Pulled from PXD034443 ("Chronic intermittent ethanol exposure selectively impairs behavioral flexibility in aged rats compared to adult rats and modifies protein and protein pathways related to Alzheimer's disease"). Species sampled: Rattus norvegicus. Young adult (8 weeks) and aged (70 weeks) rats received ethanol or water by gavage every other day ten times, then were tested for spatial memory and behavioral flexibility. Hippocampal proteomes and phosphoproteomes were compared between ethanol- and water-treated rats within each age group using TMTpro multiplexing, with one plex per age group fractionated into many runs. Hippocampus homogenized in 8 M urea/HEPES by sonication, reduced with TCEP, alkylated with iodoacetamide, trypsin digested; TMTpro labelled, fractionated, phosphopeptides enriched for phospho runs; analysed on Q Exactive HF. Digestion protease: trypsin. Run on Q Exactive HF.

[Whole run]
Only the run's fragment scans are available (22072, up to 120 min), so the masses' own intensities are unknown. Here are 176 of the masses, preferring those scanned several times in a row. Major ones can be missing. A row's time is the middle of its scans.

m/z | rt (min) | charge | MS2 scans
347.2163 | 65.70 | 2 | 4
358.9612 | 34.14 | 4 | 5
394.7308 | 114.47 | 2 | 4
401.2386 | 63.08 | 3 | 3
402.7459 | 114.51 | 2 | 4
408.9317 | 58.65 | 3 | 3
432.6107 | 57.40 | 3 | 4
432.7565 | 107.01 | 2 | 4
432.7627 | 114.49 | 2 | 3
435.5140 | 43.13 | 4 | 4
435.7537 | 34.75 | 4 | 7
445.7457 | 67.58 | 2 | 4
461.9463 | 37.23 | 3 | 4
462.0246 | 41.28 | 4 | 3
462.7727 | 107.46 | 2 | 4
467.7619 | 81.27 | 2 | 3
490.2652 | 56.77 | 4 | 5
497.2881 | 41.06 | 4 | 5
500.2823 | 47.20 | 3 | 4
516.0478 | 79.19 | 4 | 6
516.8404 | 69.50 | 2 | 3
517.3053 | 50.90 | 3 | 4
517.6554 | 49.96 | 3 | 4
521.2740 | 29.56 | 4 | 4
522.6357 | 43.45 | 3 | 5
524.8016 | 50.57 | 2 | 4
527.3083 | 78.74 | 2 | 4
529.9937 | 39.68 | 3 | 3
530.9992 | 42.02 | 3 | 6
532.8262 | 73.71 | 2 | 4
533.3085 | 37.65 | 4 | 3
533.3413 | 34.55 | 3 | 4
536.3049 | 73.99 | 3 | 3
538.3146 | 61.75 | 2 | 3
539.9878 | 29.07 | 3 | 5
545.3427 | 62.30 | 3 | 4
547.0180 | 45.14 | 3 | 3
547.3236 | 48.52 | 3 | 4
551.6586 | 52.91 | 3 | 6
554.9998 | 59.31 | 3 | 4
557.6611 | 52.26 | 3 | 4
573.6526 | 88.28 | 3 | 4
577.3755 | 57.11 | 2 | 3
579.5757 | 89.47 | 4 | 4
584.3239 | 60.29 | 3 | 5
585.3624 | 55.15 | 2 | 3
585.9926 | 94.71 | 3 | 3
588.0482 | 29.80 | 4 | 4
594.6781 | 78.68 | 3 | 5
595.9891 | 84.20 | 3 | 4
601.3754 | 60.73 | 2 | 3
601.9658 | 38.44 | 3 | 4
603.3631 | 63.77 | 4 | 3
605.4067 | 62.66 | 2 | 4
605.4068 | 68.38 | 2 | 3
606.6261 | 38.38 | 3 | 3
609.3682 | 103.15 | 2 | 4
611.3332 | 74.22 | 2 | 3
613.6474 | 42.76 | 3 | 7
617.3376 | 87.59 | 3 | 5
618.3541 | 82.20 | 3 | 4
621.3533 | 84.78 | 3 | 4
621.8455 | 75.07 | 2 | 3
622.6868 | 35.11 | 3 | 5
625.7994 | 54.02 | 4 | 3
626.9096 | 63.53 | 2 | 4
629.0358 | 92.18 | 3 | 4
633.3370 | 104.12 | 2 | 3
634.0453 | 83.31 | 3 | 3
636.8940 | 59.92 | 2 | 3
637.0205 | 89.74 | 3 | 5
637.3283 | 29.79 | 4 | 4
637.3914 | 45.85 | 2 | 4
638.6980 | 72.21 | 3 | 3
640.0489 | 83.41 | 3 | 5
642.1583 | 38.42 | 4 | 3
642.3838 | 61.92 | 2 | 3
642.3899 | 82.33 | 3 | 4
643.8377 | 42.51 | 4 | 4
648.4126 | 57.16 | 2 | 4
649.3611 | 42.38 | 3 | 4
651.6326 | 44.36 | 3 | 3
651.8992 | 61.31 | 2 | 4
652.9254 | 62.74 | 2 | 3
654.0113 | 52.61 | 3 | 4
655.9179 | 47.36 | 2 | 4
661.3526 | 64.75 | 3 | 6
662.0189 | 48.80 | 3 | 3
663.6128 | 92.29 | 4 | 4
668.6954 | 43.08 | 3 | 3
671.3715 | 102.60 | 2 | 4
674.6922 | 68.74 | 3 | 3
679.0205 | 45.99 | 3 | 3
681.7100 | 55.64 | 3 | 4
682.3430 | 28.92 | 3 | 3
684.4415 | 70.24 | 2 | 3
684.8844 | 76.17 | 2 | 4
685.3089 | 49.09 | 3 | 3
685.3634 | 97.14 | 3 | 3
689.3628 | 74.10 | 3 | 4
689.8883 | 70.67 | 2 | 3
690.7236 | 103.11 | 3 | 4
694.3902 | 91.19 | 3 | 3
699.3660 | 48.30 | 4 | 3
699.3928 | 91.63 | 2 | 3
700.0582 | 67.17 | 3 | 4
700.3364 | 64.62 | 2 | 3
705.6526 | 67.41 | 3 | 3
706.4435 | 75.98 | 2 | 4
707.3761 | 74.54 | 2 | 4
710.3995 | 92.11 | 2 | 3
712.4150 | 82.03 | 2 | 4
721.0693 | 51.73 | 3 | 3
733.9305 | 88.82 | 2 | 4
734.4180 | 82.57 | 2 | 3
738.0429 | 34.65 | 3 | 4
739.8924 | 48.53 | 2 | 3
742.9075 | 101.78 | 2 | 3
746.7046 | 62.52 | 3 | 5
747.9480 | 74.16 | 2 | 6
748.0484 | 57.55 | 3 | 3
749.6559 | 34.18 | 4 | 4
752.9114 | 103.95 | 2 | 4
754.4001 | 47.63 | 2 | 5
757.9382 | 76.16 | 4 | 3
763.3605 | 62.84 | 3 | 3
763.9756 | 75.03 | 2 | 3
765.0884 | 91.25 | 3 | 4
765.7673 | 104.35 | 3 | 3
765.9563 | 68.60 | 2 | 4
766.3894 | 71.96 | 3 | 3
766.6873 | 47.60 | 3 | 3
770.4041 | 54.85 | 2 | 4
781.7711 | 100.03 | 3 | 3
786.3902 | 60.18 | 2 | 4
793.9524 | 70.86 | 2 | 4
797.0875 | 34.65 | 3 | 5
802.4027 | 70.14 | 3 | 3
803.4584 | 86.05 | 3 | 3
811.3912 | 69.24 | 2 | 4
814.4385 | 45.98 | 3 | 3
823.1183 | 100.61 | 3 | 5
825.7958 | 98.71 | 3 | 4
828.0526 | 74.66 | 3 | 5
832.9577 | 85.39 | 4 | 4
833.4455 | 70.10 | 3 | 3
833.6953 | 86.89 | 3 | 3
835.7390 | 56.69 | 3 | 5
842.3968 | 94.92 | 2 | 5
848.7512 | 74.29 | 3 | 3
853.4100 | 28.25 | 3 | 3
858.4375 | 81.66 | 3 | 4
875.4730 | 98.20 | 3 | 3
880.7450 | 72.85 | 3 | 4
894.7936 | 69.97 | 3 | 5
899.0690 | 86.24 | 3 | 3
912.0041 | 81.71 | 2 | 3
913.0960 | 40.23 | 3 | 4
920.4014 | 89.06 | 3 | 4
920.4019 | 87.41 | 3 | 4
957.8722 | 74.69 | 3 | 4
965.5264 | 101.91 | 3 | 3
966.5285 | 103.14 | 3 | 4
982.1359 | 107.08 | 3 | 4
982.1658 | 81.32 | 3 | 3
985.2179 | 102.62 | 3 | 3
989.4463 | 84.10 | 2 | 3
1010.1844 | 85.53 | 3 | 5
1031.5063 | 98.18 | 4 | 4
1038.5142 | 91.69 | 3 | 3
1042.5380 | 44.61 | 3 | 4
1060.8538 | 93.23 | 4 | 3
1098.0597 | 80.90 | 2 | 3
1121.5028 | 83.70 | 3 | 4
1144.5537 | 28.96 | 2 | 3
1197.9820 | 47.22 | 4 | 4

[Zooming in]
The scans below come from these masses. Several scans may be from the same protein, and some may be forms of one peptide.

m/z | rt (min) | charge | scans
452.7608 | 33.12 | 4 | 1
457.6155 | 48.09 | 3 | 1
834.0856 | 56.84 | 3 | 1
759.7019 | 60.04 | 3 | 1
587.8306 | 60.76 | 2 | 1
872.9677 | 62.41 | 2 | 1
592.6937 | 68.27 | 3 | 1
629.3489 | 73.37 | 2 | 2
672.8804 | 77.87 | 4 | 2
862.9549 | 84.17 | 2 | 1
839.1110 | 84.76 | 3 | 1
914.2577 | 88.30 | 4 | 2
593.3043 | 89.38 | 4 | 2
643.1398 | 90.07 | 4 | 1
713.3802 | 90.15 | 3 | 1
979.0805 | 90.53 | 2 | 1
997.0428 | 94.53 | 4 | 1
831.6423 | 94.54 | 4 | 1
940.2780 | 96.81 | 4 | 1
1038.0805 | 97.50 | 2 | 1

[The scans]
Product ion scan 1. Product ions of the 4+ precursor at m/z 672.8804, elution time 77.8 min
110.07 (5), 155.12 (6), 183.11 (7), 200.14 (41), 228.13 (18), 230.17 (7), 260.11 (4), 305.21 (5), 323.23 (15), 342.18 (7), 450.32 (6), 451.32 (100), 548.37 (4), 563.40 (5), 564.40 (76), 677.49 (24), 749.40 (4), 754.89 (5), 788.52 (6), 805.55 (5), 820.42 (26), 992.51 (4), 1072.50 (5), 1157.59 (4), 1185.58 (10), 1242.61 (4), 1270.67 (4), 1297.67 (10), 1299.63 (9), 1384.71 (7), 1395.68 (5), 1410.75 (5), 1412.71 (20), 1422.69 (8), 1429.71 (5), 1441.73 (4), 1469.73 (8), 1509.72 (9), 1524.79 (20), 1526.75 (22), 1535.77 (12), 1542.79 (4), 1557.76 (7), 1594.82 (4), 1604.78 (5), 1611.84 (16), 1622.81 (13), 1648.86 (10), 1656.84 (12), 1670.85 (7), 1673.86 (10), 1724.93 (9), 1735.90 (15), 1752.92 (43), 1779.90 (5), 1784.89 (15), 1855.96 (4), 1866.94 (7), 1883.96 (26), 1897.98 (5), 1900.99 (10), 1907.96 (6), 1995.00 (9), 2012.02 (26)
Fragment ions: 110.07 (imm(H)), 200.14 (internal-LN-CO), 228.13 (internal-LN), 260.11 (internal-MQ), 305.21 (cleaved tag), 342.18 (internal-NLN), 451.32 (y1), 564.40 (y2), 677.49 (y3), 788.52 (y4-NH3), 805.55 (y4), 820.42 (b12 2+), 1441.73 (a10), 1469.73 (b10), 1509.72 (b11-NH3), 1526.75 (b11), 1622.81 (b12-NH3), 1724.93 (a13), 1735.90 (b13-NH3), 1752.92 (b13), 1855.96 (a14), 1866.94 (b14-NH3), 1883.96 (b14), 1995.00 (b15-NH3), 2012.02 (b15)
Putative peptide: (tmtpro)-NLNLNDESQHGLLMQLLK(tmtpro) 90%
From: Exportin 7 (Xpo7, F1LQM9)

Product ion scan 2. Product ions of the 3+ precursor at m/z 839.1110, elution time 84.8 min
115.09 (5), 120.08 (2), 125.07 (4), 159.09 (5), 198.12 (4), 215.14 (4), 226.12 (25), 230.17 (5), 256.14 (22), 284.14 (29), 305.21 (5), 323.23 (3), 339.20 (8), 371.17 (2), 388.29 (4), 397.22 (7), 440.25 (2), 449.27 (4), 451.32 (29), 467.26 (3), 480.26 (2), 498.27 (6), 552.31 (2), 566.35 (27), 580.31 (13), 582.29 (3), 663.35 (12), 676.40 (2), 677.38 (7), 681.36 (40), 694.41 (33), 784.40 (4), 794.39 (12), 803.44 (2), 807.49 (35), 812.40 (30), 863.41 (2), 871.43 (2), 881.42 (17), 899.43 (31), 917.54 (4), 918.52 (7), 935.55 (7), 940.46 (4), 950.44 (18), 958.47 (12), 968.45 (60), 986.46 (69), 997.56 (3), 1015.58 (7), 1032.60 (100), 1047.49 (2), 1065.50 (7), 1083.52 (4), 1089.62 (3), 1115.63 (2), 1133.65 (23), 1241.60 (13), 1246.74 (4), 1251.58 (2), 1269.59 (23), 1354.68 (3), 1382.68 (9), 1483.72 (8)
Fragment ions: 159.09 (imm(W)), 198.12 (internal-PQ-CO), 215.14 (internal-IT), 226.12 (internal-PQ), 256.14 (internal-PW-CO), 284.14 (internal-PW), 305.21 (cleaved tag), 339.20 (internal-PQL), 371.17 (internal-SPW), 397.22 (internal-PWI), 440.25 (internal-ITPQ), 449.27 (b2), 451.32 (y1), 467.26 (internal-PQLQ), 498.27 (internal-PWIT), 552.31 (a3), 566.35 (y2), 580.31 (b3), 582.29 (internal-PQLQD), 663.35 (b4-H2O), 676.40 (y3-H2O), 677.38 (y3-NH3), 681.36 (b4), 694.41 (y3), 784.40 (a5), 794.39 (b5-H2O), 807.49 (y4), 812.40 (b5), 871.43 (a6), 881.42 (b6-H2O), 899.43 (b6), 917.54 (y5-H2O), 918.52 (y5-NH3), 935.55 (y5), 958.47 (a7), 968.45 (b7-H2O), 986.46 (b7), 1015.58 (y6-NH3), 1032.60 (y6), 1065.50 (b8-H2O), 1083.52 (b8), 1115.63 (y7-H2O), 1133.65 (y7), 1241.60 (a9), 1246.74 (y8), 1251.58 (b9-H2O), 1269.59 (b9), 1354.68 (a10), 1382.68 (b10), 1483.72 (b11)
Putative peptide: (tmtpro)-GSMTMSSPWITPQLQDK(tmtpro) 99%
From: Monofunctional C1-tetrahydrofolate synthase, mitochondrial (Mthfd1l, B2GUZ3)

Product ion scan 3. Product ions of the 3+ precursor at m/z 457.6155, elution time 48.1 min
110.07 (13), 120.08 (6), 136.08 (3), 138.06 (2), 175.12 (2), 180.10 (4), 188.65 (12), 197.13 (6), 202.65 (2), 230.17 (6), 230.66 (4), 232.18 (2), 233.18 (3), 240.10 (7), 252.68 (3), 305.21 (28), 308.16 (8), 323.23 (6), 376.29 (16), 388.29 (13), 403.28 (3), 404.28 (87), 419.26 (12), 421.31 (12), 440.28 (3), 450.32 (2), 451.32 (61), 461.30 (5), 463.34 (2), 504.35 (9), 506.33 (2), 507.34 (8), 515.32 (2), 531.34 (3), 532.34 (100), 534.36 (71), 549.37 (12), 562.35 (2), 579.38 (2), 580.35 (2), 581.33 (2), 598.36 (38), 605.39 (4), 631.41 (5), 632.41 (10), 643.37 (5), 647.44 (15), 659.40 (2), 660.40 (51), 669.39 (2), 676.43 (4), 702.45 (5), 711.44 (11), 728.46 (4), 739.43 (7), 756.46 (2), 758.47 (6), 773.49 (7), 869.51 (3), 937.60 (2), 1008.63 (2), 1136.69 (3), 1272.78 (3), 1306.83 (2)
Fragment ions: 305.21 (cleaved tag), 419.26 (b1), 451.32 (y1), 504.35 (a2), 515.32 (b2-NH3), 532.34 (b2), 534.36 (y2-CH4SO), 580.35 (y2-H2O), 581.33 (y2-NH3), 598.36 (y2), 605.39 (y3-CH4SO), 631.41 (b3), 669.39 (y3), 676.43 (y4-CH4SO), 702.45 (b4), 756.46 (b5-NH3), 773.49 (b5)
Putative peptide: (tmtpro)-NIVAAM(ox)K(tmtpro) 99%
From: Flavin reductase (NADPH) (Blvrb, A0A8I5ZUN1)

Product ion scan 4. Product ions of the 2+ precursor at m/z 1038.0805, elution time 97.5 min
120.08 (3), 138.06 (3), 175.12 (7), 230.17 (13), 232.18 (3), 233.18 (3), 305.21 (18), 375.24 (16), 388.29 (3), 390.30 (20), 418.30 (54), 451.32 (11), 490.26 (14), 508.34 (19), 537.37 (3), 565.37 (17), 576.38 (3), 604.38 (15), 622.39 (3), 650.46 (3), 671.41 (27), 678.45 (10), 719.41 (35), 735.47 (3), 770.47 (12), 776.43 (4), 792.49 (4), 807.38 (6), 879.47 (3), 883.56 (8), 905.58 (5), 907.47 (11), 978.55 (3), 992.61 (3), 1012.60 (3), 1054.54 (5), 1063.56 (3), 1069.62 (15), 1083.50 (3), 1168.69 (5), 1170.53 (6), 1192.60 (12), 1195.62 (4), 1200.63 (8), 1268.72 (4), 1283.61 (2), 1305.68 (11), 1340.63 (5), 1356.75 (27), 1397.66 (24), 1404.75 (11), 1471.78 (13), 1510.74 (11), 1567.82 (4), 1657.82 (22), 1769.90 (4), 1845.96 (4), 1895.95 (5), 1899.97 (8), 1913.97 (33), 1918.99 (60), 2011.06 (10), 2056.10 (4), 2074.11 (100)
Fragment ions: 305.21 (cleaved tag), 390.30 (a1), 418.30 (b1), 451.32 (y1), 508.34 (y2), 576.38 (a2), 604.38 (b2), 671.41 (y3), 719.41 (b3), 770.47 (y4), 776.43 (b4), 879.47 (a5), 883.56 (y5), 907.47 (b5), 1012.60 (y6), 1063.56 (b7), 1069.62 (y7), 1168.69 (y8), 1192.60 (b8), 1305.68 (b9), 1356.75 (y10), 1404.75 (b10), 1471.78 (y11), 1567.82 (b11)
Putative peptide: (tmtpro)-IWN(deam)GMVGELVYGK(tmtpro) 99%
From: Glutamate receptor 2 (Gria2, P19491) (or a close relative)

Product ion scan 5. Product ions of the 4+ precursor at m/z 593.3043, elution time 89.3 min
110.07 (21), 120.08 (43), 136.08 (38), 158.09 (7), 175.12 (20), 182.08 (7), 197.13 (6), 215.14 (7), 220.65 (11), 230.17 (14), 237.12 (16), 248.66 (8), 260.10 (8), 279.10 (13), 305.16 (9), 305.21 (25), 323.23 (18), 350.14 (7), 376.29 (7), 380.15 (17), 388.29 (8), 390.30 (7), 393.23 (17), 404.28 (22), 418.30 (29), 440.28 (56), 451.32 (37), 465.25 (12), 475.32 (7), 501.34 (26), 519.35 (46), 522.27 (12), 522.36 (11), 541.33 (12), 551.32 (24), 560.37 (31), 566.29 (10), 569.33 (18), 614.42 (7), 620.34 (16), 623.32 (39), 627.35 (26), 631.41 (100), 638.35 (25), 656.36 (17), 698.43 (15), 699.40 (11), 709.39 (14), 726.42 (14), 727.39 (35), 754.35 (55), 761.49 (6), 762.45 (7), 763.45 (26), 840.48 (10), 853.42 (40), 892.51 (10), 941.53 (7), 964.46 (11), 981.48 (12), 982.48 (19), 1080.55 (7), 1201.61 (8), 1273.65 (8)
Fragment ions: 120.08 (imm(F)), 136.08 (imm(Y)), 158.09 (y1-NH3), 175.12 (y1), 197.13 (internal-LT-H2O), 215.14 (internal-LT), 279.10 (internal-YD), 305.16 (y2-NH3), 305.21 (cleaved tag), 350.14 (internal-YDA), 380.15 (internal-TYD), 393.23 (y3), 440.28 (a1), 522.27 (y4), 541.33 (a2), 551.32 (b2-H2O), 569.33 (b2), 623.32 (y5), 638.35 (b3-H2O), 656.36 (b3), 699.40 (a4), 709.39 (b4-H2O), 727.39 (b4), 754.35 (y6), 840.48 (b5), 853.42 (y7), 941.53 (b6), 964.46 (y8-NH3), 981.48 (y8), 1080.55 (y9), 1201.61 (b8-H2O)
Putative peptide: (tmtpro)-YTSALTYDAVQVMTEAFR 99%
From: Glutamate receptor 2 (Gria2, P19491)

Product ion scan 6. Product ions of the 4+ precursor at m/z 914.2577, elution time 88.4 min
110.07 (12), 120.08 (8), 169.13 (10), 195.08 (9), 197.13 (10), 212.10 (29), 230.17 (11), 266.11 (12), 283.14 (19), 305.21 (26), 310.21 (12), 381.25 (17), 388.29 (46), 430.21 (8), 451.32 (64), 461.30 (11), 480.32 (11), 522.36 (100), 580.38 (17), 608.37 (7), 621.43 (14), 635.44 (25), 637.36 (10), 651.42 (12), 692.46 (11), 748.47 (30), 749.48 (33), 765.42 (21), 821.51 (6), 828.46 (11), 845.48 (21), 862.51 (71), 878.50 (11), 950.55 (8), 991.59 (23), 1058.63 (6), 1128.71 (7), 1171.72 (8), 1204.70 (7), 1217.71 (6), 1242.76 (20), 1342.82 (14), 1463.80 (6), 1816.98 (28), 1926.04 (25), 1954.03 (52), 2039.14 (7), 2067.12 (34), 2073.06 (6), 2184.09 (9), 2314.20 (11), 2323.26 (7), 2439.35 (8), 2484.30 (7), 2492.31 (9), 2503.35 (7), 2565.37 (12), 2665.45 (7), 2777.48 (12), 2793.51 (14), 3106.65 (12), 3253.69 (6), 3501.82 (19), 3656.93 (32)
Fragment ions: 110.07 (imm(H)), 120.08 (imm(F)), 169.13 (internal-PV-CO), 195.08 (b2-NH3), 197.13 (internal-PV), 212.10 (b2), 266.11 (b3-NH3), 283.14 (b3), 305.21 (cleaved tag), 310.21 (internal-PVL), 381.25 (internal-PVLA), 430.21 (b4), 451.32 (y1), 480.32 (internal-PVLAV), 522.36 (y2), 580.38 (internal-FK(tmtpro)), 635.44 (y3), 651.42 (internal-AFK(tmtpro)), 748.47 (internal-PAFK(tmtpro)), 749.48 (y4), 845.48 (b5-NH3), 862.51 (b5), 991.59 (y6), 1058.63 (b7), 1171.72 (b8), 1204.70 (y8), 1242.76 (b9), 1463.80 (y10), 2777.48 (b23)
Putative peptide: NPAFK(tmtpro)PVLAVIQAGDDHLMQNVNQNLAK(tmtpro) 99%
From: Monofunctional C1-tetrahydrofolate synthase, mitochondrial (Mthfd1l, B2GUZ3)

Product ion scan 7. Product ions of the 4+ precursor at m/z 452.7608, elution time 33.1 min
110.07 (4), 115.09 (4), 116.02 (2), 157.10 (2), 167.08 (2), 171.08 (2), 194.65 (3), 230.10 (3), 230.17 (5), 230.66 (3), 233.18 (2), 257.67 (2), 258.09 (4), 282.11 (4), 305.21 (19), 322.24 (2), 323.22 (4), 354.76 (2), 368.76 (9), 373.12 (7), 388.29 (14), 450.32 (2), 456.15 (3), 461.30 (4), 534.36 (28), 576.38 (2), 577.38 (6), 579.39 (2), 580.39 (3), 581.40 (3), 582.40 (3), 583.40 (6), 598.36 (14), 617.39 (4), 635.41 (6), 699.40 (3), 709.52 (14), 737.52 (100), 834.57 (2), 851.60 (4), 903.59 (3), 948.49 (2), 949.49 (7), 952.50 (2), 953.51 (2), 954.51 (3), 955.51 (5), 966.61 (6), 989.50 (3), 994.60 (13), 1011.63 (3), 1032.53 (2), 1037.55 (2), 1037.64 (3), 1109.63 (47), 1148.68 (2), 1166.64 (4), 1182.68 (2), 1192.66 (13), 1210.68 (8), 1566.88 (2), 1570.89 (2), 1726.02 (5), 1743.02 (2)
Fragment ions: 230.10 (internal-PC(cam)-CO), 258.09 (internal-PC(cam)), 305.21 (cleaved tag), 373.12 (internal-PC(cam)D), 534.36 (y2-CH4SO), 598.36 (y2), 635.41 (y3-CH4SO), 699.40 (y3), 709.52 (a1), 737.52 (b1), 834.57 (b2), 966.61 (a3), 994.60 (b3), 1109.63 (b4), 1182.68 (a5), 1192.66 (b5-H2O), 1210.68 (b5)
Putative peptide: (tmtpro)-K(tmtpro)PC(cam)DTM(ox)K(tmtpro) 98%
From: Glutamate receptor 2 (Gria2, P19491) (or a close relative)

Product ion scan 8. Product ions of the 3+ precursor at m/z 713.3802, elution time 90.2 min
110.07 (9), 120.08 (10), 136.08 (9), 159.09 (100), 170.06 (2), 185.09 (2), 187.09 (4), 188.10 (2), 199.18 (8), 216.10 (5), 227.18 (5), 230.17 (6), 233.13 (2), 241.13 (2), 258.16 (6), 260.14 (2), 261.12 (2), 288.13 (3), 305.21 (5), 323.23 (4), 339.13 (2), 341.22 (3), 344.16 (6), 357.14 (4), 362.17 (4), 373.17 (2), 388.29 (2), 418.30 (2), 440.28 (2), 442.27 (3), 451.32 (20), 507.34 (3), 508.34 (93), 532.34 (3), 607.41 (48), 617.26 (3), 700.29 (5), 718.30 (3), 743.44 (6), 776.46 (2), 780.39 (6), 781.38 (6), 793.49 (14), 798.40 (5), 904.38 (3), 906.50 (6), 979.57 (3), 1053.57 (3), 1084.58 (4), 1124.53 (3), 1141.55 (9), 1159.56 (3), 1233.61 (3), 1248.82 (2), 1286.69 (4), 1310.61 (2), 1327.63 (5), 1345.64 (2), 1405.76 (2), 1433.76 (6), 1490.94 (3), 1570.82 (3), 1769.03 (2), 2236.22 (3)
Fragment ions: 136.08 (imm(Y)), 159.09 (imm(W)), 185.09 (internal-SP), 188.10 (internal-NT-CO), 199.18 (a2), 216.10 (internal-NT), 227.18 (b2), 233.13 (internal-PY-CO), 260.14 (internal-TW-CO), 261.12 (internal-PY), 288.13 (internal-TW), 305.21 (cleaved tag), 341.22 (b3), 344.16 (internal-PYT-H2O), 357.14 (internal-PDGS), 362.17 (internal-PYT), 373.17 (internal-WW), 442.27 (b4), 451.32 (y1), 508.34 (y2), 607.41 (y3), 617.26 (internal-PDGSPY), 776.46 (y4-NH3), 780.39 (b8-H2O), 781.38 (b8-NH3), 793.49 (y4), 798.40 (b8), 979.57 (y5), 1141.55 (b11-H2O), 1159.56 (b11), 1327.63 (b12-H2O), 1345.64 (b12)
Putative peptide: LLNTPDGSPYTWWVGK(tmtpro) 99%
From: Contactin associated protein 2 (Cntnap2, A0A8I6GH02)

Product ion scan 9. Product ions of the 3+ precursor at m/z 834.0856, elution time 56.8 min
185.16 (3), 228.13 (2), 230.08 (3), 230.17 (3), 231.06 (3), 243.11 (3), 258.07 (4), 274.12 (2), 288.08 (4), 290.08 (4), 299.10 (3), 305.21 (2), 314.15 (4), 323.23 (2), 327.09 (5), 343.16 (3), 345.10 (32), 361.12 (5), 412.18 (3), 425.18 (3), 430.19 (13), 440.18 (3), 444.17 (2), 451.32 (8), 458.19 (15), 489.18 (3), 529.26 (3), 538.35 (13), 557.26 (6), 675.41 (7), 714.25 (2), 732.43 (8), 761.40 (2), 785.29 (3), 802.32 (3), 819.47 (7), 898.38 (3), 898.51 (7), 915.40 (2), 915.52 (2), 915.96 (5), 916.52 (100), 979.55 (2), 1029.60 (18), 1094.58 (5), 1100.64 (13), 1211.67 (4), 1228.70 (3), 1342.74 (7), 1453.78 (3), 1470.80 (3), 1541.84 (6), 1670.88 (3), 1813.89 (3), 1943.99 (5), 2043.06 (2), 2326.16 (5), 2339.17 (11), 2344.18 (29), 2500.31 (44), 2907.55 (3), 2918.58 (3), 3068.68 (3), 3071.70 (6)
Fragment ions: 228.13 (internal-GGI), 230.08 (internal-DGG), 231.06 (b2), 243.11 (internal-QN), 274.12 (internal-IC(cam)), 288.08 (b3), 290.08 (internal-C(cam)E), 305.21 (cleaved tag), 314.15 (internal-AQN), 327.09 (b4-H2O), 343.16 (internal-DGGI), 345.10 (b4), 361.12 (internal-C(cam)EA), 430.19 (a5), 440.18 (b5-H2O), 451.32 (y1), 458.19 (b5), 489.18 (internal-C(cam)EAQ), 529.26 (a6), 538.35 (y2), 557.26 (b6), 675.41 (y3), 732.43 (y4), 819.47 (y5), 898.51 (y6-H2O), 915.96 (y14 2+), 916.52 (y6), 1029.60 (y7), 1100.64 (y8), 1211.67 (y9-NH3), 1228.70 (y9), 1342.74 (y10), 1453.78 (y11-NH3), 1470.80 (y11), 1541.84 (y12), 1670.88 (y13), 1813.89 (y14-NH3), 1943.99 (y15), 2043.06 (y16)
Putative peptide: DDGGIVIC(cam)EAQNQALPSGHSK(tmtpro) 99%
From: Cell adhesion molecule 4 (Cadm4, Q1WIM1)

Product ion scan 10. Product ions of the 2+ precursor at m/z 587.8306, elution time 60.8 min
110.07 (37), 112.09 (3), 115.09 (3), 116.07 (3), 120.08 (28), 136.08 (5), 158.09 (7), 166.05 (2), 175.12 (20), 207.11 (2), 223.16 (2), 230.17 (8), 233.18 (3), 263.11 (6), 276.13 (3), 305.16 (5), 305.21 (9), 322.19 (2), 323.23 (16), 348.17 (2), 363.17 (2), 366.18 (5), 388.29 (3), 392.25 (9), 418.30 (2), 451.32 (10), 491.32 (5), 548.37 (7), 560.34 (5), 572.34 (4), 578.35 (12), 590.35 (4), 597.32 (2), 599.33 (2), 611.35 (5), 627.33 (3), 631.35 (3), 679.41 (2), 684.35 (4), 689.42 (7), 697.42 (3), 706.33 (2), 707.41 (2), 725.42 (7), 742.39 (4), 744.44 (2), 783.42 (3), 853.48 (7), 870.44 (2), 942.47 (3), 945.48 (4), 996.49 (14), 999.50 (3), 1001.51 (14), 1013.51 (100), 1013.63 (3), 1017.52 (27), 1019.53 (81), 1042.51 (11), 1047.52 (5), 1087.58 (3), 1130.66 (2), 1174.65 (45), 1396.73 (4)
Fragment ions: 112.09 (imm(R-NH3)), 120.08 (imm(F)), 158.09 (y1-NH3), 175.12 (y1), 305.16 (y2-NH3), 305.21 (cleaved tag), 322.19 (y2), 392.25 (b1), 491.32 (b2), 560.34 (b3-H2O), 578.35 (b3), 597.32 (y4), 684.35 (y5), 697.42 (a4), 707.41 (b4-H2O), 725.42 (b4), 783.42 (y6), 853.48 (b5), 1174.65 (p)
Putative peptide: (tmtpro)-SVSFQFR 99%
From: Contactin associated protein 2 (Cntnap2, A0A8I6GH02) (or a close relative)

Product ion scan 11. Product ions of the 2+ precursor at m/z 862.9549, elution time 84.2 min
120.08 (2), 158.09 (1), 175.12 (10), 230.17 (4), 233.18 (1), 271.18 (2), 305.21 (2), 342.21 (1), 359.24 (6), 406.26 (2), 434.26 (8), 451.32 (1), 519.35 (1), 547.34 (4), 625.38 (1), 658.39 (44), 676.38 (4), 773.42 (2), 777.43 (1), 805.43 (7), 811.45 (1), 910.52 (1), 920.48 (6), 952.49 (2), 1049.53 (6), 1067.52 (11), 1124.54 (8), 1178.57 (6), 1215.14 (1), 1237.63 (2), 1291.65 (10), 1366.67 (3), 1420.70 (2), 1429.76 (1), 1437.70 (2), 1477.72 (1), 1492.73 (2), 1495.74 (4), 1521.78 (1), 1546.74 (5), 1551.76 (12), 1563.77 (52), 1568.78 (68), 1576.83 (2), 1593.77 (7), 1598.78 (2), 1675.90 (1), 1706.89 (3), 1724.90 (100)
Fragment ions: 120.08 (imm(F)), 158.09 (y1-NH3), 175.12 (y1), 271.18 (y2-NH3), 305.21 (cleaved tag), 342.21 (y3-NH3), 359.24 (y3), 406.26 (a1), 434.26 (b1), 519.35 (a2), 547.34 (b2), 658.39 (y6), 676.38 (b3), 773.42 (y7), 777.43 (a4), 805.43 (b4), 920.48 (y8), 952.49 (b5), 1049.53 (y9), 1067.52 (b6), 1124.54 (b7), 1178.57 (y10), 1237.63 (b8), 1291.65 (y11), 1366.67 (b9), 1437.70 (b10), 1724.90 (p)
Putative peptide: (tmtpro)-EIEEFDGLEALR 99%
From: Ran GTPase-activating protein 1 (Rangap1, A0A0G2K5R3)

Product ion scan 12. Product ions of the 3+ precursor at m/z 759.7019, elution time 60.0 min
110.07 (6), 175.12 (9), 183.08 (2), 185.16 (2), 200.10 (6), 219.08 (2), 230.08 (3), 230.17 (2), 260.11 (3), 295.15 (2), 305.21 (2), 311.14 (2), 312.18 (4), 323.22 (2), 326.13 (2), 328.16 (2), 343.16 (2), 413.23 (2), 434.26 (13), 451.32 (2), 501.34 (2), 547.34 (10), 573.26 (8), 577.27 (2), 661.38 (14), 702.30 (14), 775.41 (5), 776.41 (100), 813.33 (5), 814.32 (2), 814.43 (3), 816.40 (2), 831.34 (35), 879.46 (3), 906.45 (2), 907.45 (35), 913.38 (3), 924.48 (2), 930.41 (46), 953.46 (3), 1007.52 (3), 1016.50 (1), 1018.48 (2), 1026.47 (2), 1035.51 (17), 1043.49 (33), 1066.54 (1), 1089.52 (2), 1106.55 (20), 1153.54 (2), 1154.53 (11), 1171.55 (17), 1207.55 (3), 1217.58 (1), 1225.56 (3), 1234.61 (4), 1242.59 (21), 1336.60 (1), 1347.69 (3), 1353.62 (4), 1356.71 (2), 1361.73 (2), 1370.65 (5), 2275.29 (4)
Fragment ions: 110.07 (imm(H)), 175.12 (y1), 200.10 (internal-QA), 230.08 (internal-ND), 260.11 (internal-MQ), 295.15 (y2-NH3), 305.21 (cleaved tag), 312.18 (y2), 328.16 (internal-QAQ), 343.16 (internal-LND), 413.23 (y3), 434.26 (b1), 547.34 (b2), 573.26 (y4), 577.27 (y9-H2O 2+), 661.38 (b3), 702.30 (y5), 776.41 (b4), 813.33 (y6-H2O), 814.32 (y6-NH3), 831.34 (y6), 879.46 (a5), 907.45 (b5), 913.38 (y7-NH3), 930.41 (y7), 1007.52 (a6), 1018.48 (b6-NH3), 1026.47 (y8-NH3), 1035.51 (b6), 1043.49 (y8), 1089.52 (b7-NH3), 1106.55 (b7), 1153.54 (y9-H2O), 1154.53 (y9-NH3), 1171.55 (y9), 1217.58 (b8-NH3), 1225.56 (y10-NH3), 1234.61 (b8), 1242.59 (y10), 1347.69 (b9), 1353.62 (y11-NH3), 1370.65 (y11)
Putative peptide: (tmtpro)-ELNDMQAQLVEEC(cam)THR 99%
From: Rho-associated protein kinase 1 (Rock1, Q63644)

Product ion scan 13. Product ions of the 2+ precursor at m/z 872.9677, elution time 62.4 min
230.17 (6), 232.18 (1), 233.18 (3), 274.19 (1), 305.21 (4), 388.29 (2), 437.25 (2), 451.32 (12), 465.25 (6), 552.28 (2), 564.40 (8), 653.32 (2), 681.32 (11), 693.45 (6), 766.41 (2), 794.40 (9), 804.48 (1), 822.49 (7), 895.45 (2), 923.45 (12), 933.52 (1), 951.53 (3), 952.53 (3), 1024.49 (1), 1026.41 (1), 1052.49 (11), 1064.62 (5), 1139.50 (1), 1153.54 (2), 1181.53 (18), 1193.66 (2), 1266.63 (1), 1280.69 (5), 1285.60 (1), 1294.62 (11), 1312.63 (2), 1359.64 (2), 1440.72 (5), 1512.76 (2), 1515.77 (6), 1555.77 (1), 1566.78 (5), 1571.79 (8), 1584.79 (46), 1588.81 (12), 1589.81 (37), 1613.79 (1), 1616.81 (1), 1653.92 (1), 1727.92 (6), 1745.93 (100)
Fragment ions: 305.21 (cleaved tag), 437.25 (a1), 451.32 (y1), 465.25 (b1), 552.28 (b2), 564.40 (y2), 653.32 (a3), 681.32 (b3), 693.45 (y3), 766.41 (a4), 794.40 (b4), 804.48 (y4-H2O), 822.49 (y4), 895.45 (a5), 923.45 (b5), 933.52 (y5-H2O), 951.53 (y5), 952.53 (y5 isotope), 1024.49 (a6), 1052.49 (b6), 1064.62 (y6), 1153.54 (a7), 1181.53 (b7), 1193.66 (y7), 1266.63 (a8), 1280.69 (y8), 1294.62 (b8)
Putative peptide: (tmtpro)-C(cam)SELEEELK(tmtpro) 99%
From: RCG62531, isoform CRA_d (rCG_62531, A6J6J9)

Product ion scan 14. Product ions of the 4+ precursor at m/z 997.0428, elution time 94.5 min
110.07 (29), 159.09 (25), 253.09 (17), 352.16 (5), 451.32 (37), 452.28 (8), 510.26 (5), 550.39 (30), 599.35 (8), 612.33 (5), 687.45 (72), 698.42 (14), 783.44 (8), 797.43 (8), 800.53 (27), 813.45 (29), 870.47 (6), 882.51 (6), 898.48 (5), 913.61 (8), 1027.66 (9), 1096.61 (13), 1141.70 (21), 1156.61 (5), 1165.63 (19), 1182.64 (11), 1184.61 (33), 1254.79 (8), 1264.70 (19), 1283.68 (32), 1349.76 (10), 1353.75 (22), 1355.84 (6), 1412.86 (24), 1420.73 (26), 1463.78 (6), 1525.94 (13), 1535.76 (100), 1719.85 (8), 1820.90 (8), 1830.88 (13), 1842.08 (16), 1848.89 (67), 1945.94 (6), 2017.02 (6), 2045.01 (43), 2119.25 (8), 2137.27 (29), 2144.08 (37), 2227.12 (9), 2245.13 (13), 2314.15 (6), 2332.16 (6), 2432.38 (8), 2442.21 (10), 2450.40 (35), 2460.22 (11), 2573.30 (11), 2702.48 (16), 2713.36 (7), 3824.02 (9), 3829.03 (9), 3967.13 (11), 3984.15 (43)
Fragment ions: 110.07 (imm(H)), 159.09 (imm(W)), 253.09 (internal-HD), 352.16 (internal-VHD), 451.32 (y1), 452.28 (b1), 510.26 (internal-PSEPV), 550.39 (y2), 599.35 (b2), 612.33 (internal-PVVTSQ), 687.45 (y3), 698.42 (b3), 800.53 (y4), 813.45 (b4), 870.47 (b5), 913.61 (y5), 1027.66 (y6), 1141.70 (y7), 1156.61 (a7), 1184.61 (b7), 1254.79 (y8), 1283.68 (b8), 1355.84 (y9), 1412.86 (y10), 1420.73 (b9), 1525.94 (y11), 1535.76 (b10), 1719.85 (b12), 1820.90 (a13), 1830.88 (b13-H2O), 1842.08 (y14), 1848.89 (b13), 1945.94 (b14), 2017.02 (a15), 2045.01 (b15), 2119.25 (y17-H2O), 2137.27 (y17), 2144.08 (b16), 2227.12 (b17-H2O), 2245.13 (b17), 2314.15 (b18-H2O), 2332.16 (b18), 2432.38 (y20-H2O), 2442.21 (b19-H2O), 2450.40 (y20), 2460.22 (b19), 2573.30 (b20), 2702.48 (y22), 2713.36 (b22-H2O)
Putative peptide: (tmtpro)-FFVDGQWVHDPSEPVVTSQLGTINNLIHVK(tmtpro) 99%
From: 5'-AMP-activated protein kinase subunit beta-2 (Prkab2, Q9QZH4)

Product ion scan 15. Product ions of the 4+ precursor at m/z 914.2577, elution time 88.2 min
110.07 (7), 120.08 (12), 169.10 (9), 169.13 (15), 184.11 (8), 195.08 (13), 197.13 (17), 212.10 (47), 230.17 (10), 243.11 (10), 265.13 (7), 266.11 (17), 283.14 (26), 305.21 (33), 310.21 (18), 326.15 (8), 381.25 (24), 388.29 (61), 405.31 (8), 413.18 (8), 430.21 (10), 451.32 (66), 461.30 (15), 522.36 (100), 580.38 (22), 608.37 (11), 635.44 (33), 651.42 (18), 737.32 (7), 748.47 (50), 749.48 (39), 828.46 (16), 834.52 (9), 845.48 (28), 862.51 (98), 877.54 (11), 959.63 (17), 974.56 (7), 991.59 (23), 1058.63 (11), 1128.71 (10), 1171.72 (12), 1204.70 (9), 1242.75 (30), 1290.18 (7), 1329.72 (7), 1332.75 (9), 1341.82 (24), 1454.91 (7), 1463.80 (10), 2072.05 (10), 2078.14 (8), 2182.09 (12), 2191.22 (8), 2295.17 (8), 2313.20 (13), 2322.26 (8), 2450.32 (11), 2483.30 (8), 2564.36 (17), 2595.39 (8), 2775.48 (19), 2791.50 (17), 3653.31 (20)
Same precursor as scan 6 and at about the same time. Recurring here: that scan's b9, y1, y2, y3, y4, y6, y8 and y10.
Fragment ions: 110.07 (imm(H)), 120.08 (imm(F)), 169.10 (internal-PA), 169.13 (internal-PV-CO), 184.11 (a2), 195.08 (b2-NH3), 197.13 (internal-PV), 212.10 (b2), 243.11 (internal-QN), 265.13 (b3-H2O), 266.11 (b3-NH3), 283.14 (b3), 305.21 (cleaved tag), 310.21 (internal-PVL), 381.25 (internal-PVLA), 413.18 (b4-NH3), 430.21 (b4), 451.32 (y1), 522.36 (y2), 580.38 (internal-FK(tmtpro)), 635.44 (y3), 651.42 (internal-AFK(tmtpro)), 748.47 (internal-PAFK(tmtpro)), 749.48 (y4), 834.52 (a5), 845.48 (b5-NH3), 862.51 (b5), 877.54 (y5), 974.56 (y6-NH3), 991.59 (y6), 1058.63 (b7), 1171.72 (b8), 1204.70 (y8), 1242.75 (b9), 1290.18 (y21-NH3 2+), 1332.75 (y9), 1341.82 (b10), 1454.91 (b11), 1463.80 (y10), 2072.05 (y16), 2078.14 (b17), 2182.09 (y17-H2O), 2191.22 (b18), 2295.17 (y18-H2O), 2313.20 (y18), 2322.26 (b19), 2450.32 (b20), 2483.30 (y20), 2564.36 (b21), 2775.48 (y23-NH3)
Putative peptide: NPAFK(tmtpro)PVLAVIQAGDDHLMQNVNQNLAK(tmtpro) 99%
From: Monofunctional C1-tetrahydrofolate synthase, mitochondrial (Mthfd1l, B2GUZ3)

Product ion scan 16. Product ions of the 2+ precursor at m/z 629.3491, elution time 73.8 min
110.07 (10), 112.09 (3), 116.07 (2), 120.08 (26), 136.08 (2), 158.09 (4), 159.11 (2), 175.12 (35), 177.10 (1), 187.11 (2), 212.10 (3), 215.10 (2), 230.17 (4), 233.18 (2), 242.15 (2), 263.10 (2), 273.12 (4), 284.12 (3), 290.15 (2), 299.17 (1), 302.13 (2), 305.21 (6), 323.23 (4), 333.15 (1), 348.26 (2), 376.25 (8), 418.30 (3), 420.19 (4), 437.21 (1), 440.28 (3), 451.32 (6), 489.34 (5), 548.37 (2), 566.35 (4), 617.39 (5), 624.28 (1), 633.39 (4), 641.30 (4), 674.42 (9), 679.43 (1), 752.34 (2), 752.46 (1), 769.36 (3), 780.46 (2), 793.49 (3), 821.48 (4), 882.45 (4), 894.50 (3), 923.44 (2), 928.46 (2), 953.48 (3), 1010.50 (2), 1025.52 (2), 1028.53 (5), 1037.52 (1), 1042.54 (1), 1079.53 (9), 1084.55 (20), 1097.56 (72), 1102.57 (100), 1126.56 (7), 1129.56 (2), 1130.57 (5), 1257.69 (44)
Fragment ions: 112.09 (imm(R-NH3)), 120.08 (imm(F)), 158.09 (y1-NH3), 175.12 (y1), 273.12 (y2-NH3), 290.15 (y2), 299.17 (internal-LQG), 305.21 (cleaved tag), 333.15 (internal-QGF), 348.26 (a1), 376.25 (b1), 420.19 (y3-NH3), 437.21 (y3), 489.34 (b2), 617.39 (b3), 624.28 (y5-NH3), 641.30 (y5), 674.42 (b4), 752.34 (y6-NH3), 769.36 (y6), 793.49 (a5), 821.48 (b5), 882.45 (y7), 1257.69 (p)
Putative peptide: (tmtpro)-ALQGFFDR 99%
From: Solute carrier family 4 member 1 adaptor protein (Slc4a1ap, A0A8I6A1K0)

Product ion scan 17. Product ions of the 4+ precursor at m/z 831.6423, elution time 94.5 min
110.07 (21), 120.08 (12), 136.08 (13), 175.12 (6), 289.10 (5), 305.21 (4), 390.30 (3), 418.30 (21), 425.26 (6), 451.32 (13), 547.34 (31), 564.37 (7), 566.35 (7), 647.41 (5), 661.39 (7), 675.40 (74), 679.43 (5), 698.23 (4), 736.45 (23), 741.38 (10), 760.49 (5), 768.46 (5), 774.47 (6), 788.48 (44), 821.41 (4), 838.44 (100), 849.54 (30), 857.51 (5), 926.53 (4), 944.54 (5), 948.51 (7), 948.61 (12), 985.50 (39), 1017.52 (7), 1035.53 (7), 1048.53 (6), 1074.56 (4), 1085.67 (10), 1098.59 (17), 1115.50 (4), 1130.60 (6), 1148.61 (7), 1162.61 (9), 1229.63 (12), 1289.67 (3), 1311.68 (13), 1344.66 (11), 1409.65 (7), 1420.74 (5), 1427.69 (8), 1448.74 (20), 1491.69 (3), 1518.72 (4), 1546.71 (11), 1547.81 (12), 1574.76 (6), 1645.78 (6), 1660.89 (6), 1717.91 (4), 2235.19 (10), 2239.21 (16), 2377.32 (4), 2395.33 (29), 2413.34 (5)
Fragment ions: 110.07 (imm(H)), 120.08 (imm(F)), 136.08 (imm(Y)), 175.12 (y1), 289.10 (internal-C(cam)Q), 305.21 (cleaved tag), 390.30 (a1), 418.30 (b1), 425.26 (y3), 547.34 (b2), 647.41 (a3), 675.40 (b3), 741.38 (y6), 760.49 (a4), 788.48 (b4), 821.41 (y7-NH3), 838.44 (y7), 948.51 (b5), 985.50 (y8), 1074.56 (b7-H2O), 1098.59 (y9), 1229.63 (y10), 1344.66 (y11), 1427.69 (y12-CH4SO), 1491.69 (y12), 1574.76 (y13-CH4SO)
Putative peptide: (tmtpro)-IEQLC(cam)SGAAYC(cam)QFM(ox)DMLFPGC(cam)VHLR 99%
From: Microtubule-associated protein RP/EB family member 3 (Mapre3, Q5XIT1)

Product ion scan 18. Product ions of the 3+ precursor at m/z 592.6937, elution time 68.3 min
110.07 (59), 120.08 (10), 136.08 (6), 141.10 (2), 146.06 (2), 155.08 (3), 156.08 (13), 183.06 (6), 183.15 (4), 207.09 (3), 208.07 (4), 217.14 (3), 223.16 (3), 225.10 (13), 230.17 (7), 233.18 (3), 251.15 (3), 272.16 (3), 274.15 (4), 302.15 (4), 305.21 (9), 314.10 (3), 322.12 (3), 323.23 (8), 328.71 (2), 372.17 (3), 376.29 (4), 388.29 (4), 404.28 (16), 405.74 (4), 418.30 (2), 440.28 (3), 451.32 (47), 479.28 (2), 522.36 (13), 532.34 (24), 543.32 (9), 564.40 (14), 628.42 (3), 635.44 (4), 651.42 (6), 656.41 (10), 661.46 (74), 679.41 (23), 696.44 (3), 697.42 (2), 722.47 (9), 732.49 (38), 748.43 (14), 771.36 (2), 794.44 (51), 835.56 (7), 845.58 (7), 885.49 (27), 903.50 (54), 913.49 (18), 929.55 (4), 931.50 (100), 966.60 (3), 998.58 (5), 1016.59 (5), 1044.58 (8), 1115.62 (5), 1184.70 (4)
Fragment ions: 110.07 (imm(H)), 120.08 (imm(F)), 223.16 (internal-HI-CO), 251.15 (internal-HI), 305.21 (cleaved tag), 376.29 (a1), 404.28 (b1), 451.32 (y1), 532.34 (b2), 564.40 (y2), 651.42 (a3), 661.46 (y3), 679.41 (b3), 732.49 (y4), 794.44 (b4), 845.58 (y5), 903.50 (a5), 913.49 (b5-H2O), 931.50 (b5), 1016.59 (a6), 1044.58 (b6), 1115.62 (b7)
Putative peptide: (tmtpro)-VQFN(deam)HIAPLK(tmtpro) 99%
From: Contactin associated protein 2 (Cntnap2, A0A8I6GH02)

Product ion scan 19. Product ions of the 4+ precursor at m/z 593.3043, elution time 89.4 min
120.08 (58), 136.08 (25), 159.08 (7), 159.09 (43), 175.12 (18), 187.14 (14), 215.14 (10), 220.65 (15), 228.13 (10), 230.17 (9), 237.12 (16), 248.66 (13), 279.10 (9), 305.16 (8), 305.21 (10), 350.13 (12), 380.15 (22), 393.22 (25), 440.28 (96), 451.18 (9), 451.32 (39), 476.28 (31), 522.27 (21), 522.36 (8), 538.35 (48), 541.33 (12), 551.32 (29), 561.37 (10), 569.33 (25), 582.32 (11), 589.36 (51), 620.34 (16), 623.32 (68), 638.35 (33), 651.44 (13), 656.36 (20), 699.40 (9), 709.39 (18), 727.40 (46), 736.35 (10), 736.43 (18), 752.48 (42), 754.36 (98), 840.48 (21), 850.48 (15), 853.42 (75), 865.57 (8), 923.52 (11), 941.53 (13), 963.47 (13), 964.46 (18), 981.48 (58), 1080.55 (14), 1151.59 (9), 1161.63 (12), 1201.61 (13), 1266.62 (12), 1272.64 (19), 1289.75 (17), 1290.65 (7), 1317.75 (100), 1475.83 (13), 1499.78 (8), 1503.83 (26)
Same precursor as scan 5 and at about the same time. Shared peaks include that scan's y1, y3, y4, y5, y6, y7, y8 and y9.
Fragment ions: 120.08 (imm(F)), 136.08 (imm(Y)), 159.08 (internal-SA), 175.12 (y1), 187.14 (internal-LT-CO), 215.14 (internal-LT), 228.13 (internal-VQ), 279.10 (internal-YD), 305.16 (y2-NH3), 305.21 (cleaved tag), 350.13 (internal-YDA), 380.15 (internal-TYD), 393.22 (y3), 440.28 (a1), 451.18 (internal-TYDA), 522.27 (y4), 541.33 (a2), 551.32 (b2-H2O), 569.33 (b2), 623.32 (y5), 638.35 (b3-H2O), 656.36 (b3), 699.40 (a4), 709.39 (b4-H2O), 727.40 (b4), 736.35 (y6-H2O), 754.36 (y6), 840.48 (b5), 853.42 (y7), 923.52 (b6-H2O), 941.53 (b6), 963.47 (y8-H2O), 964.46 (y8-NH3), 981.48 (y8), 1080.55 (y9), 1151.59 (y10), 1201.61 (b8-H2O), 1266.62 (y11), 1272.64 (b9-H2O), 1290.65 (b9), 1499.78 (b11-H2O)
Putative peptide: (tmtpro)-YTSALTYDAVQVMTEAFR 99%
From: Glutamate receptor 2 (Gria2, P19491)

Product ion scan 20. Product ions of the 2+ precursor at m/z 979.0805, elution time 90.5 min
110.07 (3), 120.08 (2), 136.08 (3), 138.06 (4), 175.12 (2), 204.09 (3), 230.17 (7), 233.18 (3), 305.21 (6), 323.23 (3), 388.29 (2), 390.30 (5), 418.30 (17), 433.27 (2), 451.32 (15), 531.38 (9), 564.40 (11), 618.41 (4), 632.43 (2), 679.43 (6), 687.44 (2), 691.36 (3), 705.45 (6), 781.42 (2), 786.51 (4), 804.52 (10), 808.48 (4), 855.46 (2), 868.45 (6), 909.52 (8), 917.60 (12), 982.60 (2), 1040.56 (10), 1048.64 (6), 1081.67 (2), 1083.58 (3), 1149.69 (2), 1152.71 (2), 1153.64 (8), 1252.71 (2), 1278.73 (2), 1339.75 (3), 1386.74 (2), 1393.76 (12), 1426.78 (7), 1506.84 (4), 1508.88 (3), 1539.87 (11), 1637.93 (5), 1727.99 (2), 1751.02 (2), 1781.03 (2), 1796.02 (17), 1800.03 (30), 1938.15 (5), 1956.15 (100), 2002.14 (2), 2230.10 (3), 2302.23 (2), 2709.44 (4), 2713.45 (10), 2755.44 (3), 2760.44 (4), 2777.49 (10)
Fragment ions: 305.21 (cleaved tag), 390.30 (a1), 418.30 (b1), 451.32 (y1), 531.38 (b2), 564.40 (y2), 618.41 (b3), 679.43 (y3), 687.44 (b4-H2O), 705.45 (b4), 786.51 (b5-H2O), 804.52 (b5), 808.48 (y4), 909.52 (y5), 917.60 (b6), 1040.56 (y6), 1048.64 (b7), 1149.69 (b8), 1153.64 (y7), 1252.71 (y8), 1278.73 (b9), 1339.75 (y9), 1393.76 (b10), 1426.78 (y10), 1506.84 (b11), 1539.87 (y11)
Putative peptide: (tmtpro)-IISSVIMTEDIK(tmtpro) 99%
From: Eukaryotic translation initiation factor 4 gamma 1 (Eif4g1, D3ZU13)

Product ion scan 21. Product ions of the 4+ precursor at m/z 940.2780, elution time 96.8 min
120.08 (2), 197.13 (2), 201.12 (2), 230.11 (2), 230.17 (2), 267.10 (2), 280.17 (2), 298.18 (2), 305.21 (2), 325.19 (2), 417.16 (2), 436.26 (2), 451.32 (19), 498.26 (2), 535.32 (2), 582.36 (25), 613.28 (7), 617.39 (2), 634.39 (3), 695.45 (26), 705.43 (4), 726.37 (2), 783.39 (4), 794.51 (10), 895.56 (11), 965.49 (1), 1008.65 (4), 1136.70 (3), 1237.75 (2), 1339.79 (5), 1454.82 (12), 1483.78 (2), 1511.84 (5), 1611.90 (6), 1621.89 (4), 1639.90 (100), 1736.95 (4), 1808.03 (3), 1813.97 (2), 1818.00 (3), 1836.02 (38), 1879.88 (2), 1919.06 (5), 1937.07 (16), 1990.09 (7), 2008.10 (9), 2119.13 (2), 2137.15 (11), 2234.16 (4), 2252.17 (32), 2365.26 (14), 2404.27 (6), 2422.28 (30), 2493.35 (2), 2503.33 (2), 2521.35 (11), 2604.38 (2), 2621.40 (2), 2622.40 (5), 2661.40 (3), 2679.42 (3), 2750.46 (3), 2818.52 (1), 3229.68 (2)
Fragment ions: 197.13 (internal-PV), 201.12 (internal-VT), 230.11 (internal-TGA), 280.17 (internal-PVT-H2O), 298.18 (internal-PVT), 305.21 (cleaved tag), 325.19 (internal-QPV), 417.16 (internal-TAED), 436.26 (b1), 451.32 (y1), 498.26 (internal-PVTAE), 535.32 (b2), 582.36 (y2), 613.28 (internal-PVTAED), 634.39 (b3), 695.45 (y3), 705.43 (b4), 794.51 (y4), 895.56 (y5), 1008.65 (y6), 1136.70 (y8), 1237.75 (y9), 1339.79 (b7), 1454.82 (b8), 1511.84 (b9), 1611.90 (a10), 1621.89 (b10-H2O), 1639.90 (b10), 1736.95 (b11), 1808.03 (a12), 1818.00 (b12-H2O), 1836.02 (b12), 1919.06 (b13-H2O), 1937.07 (b13), 1990.09 (b14-H2O), 2008.10 (b14), 2119.13 (b15-H2O), 2137.15 (b15), 2234.16 (b16-H2O), 2252.17 (b16), 2365.26 (b17), 2404.27 (b18-H2O), 2422.28 (b18), 2493.35 (a19), 2503.33 (b19-H2O), 2521.35 (b19), 2604.38 (b20-H2O), 2622.40 (b20), 2661.40 (b21-H2O), 2679.42 (b21), 2750.46 (b22)
Putative peptide: (tmtpro)-MVVASDK(tmtpro)DGQPVTAEDLGVTGALTVLMK(tmtpro) 99%
From: Monofunctional C1-tetrahydrofolate synthase, mitochondrial (Mthfd1l, B2GUZ3)

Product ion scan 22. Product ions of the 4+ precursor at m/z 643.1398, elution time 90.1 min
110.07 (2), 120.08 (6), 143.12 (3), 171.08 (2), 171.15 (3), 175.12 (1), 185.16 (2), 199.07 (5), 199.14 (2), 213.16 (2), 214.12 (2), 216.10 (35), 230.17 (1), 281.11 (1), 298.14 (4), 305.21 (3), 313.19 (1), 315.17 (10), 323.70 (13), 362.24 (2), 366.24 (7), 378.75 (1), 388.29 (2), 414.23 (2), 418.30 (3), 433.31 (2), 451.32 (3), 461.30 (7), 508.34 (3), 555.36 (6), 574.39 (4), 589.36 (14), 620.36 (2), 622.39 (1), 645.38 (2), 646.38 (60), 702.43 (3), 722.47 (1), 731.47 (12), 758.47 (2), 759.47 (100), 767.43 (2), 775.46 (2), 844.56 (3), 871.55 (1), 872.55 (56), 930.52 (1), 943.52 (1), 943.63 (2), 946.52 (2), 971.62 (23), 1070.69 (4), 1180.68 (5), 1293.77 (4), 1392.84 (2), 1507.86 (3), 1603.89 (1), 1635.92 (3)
Fragment ions: 305.21 (cleaved tag), 433.31 (y1-H2O), 451.32 (y1), 508.34 (y2), 589.36 (y8 2+), 722.47 (y4), 1180.68 (b5), 1293.77 (b6), 1392.84 (b7), 1507.86 (b8), 1635.92 (b9)
Putative peptide: (tmtpro)-DK(tmtpro)VNDIVDQVITIGK(tmtpro) 90%
From: Glutamate receptor 2 (Gria2, P19491)

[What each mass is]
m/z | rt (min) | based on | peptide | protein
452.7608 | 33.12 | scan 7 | (tmtpro)-K(tmtpro)PC(cam)DTM(ox)K(tmtpro) | Gria2 (or a close relative)
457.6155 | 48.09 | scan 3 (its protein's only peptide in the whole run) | (tmtpro)-NIVAAM(ox)K(tmtpro) | Blvrb (rests on one peptide)
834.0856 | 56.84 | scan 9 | DDGGIVIC(cam)EAQNQALPSGHSK(tmtpro) | Cadm4
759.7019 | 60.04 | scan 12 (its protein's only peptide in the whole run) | (tmtpro)-ELNDMQAQLVEEC(cam)THR | Rock1 (rests on one peptide)
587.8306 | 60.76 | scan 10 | (tmtpro)-SVSFQFR | Cntnap2 (or a close relative)
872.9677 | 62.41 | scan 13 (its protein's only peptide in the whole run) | (tmtpro)-C(cam)SELEEELK(tmtpro) | RCG62531, isoform CRA_d (A6J6J9) (rests on one peptide)
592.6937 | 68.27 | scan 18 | (tmtpro)-VQFN(deam)HIAPLK(tmtpro) | Cntnap2
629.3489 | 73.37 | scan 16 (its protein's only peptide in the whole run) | (tmtpro)-ALQGFFDR | Slc4a1ap (rests on one peptide)
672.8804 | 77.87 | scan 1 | (tmtpro)-NLNLNDESQHGLLMQLLK(tmtpro) | Xpo7
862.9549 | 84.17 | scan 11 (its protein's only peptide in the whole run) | (tmtpro)-EIEEFDGLEALR | Rangap1 (rests on one peptide)
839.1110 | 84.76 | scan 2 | (tmtpro)-GSMTMSSPWITPQLQDK(tmtpro) | Mthfd1l
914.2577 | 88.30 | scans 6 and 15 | NPAFK(tmtpro)PVLAVIQAGDDHLMQNVNQNLAK(tmtpro) | Mthfd1l
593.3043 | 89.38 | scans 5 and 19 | (tmtpro)-YTSALTYDAVQVMTEAFR | Gria2
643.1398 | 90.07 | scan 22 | (tmtpro)-DK(tmtpro)VNDIVDQVITIGK(tmtpro) | Gria2
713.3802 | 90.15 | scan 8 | LLNTPDGSPYTWWVGK(tmtpro) | Cntnap2
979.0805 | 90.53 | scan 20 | (tmtpro)-IISSVIMTEDIK(tmtpro) | Eif4g1
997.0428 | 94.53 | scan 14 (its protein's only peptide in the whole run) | (tmtpro)-FFVDGQWVHDPSEPVVTSQLGTINNLIHVK(tmtpro) | Prkab2 (rests on one peptide)
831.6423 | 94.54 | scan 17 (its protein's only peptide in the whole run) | (tmtpro)-IEQLC(cam)SGAAYC(cam)QFM(ox)DMLFPGC(cam)VHLR | Mapre3 (rests on one peptide)
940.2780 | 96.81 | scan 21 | (tmtpro)-MVVASDK(tmtpro)DGQPVTAEDLGVTGALTVLMK(tmtpro) | Mthfd1l
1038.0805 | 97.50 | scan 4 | (tmtpro)-IWN(deam)GMVGELVYGK(tmtpro) | Gria2 (or a close relative)

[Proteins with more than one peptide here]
- Scans 2, 6, 15 and 21: 3 peptides of Monofunctional C1-tetrahydrofolate synthase, mitochondrial (Mthfd1l, B2GUZ3). These scans cover residues 92-119, 243-259 and 631-658 of its 977 residues.
- Scans 4, 5, 7, 19 and 22: 4 peptides of Glutamate receptor 2 (Gria2, P19491). These scans cover residues 214-228, 295-312, 480-492 and 737-743 of its 883 residues. 2 of the peptides could also come from a close relative.
- Scans 8, 10 and 18: 3 peptides of Contactin associated protein 2 (Cntnap2, A0A8I6GH02). These scans cover residues 396-402, 695-710 and 1183-1192 of its 1332 residues. 1 of the peptides could also come from a close relative.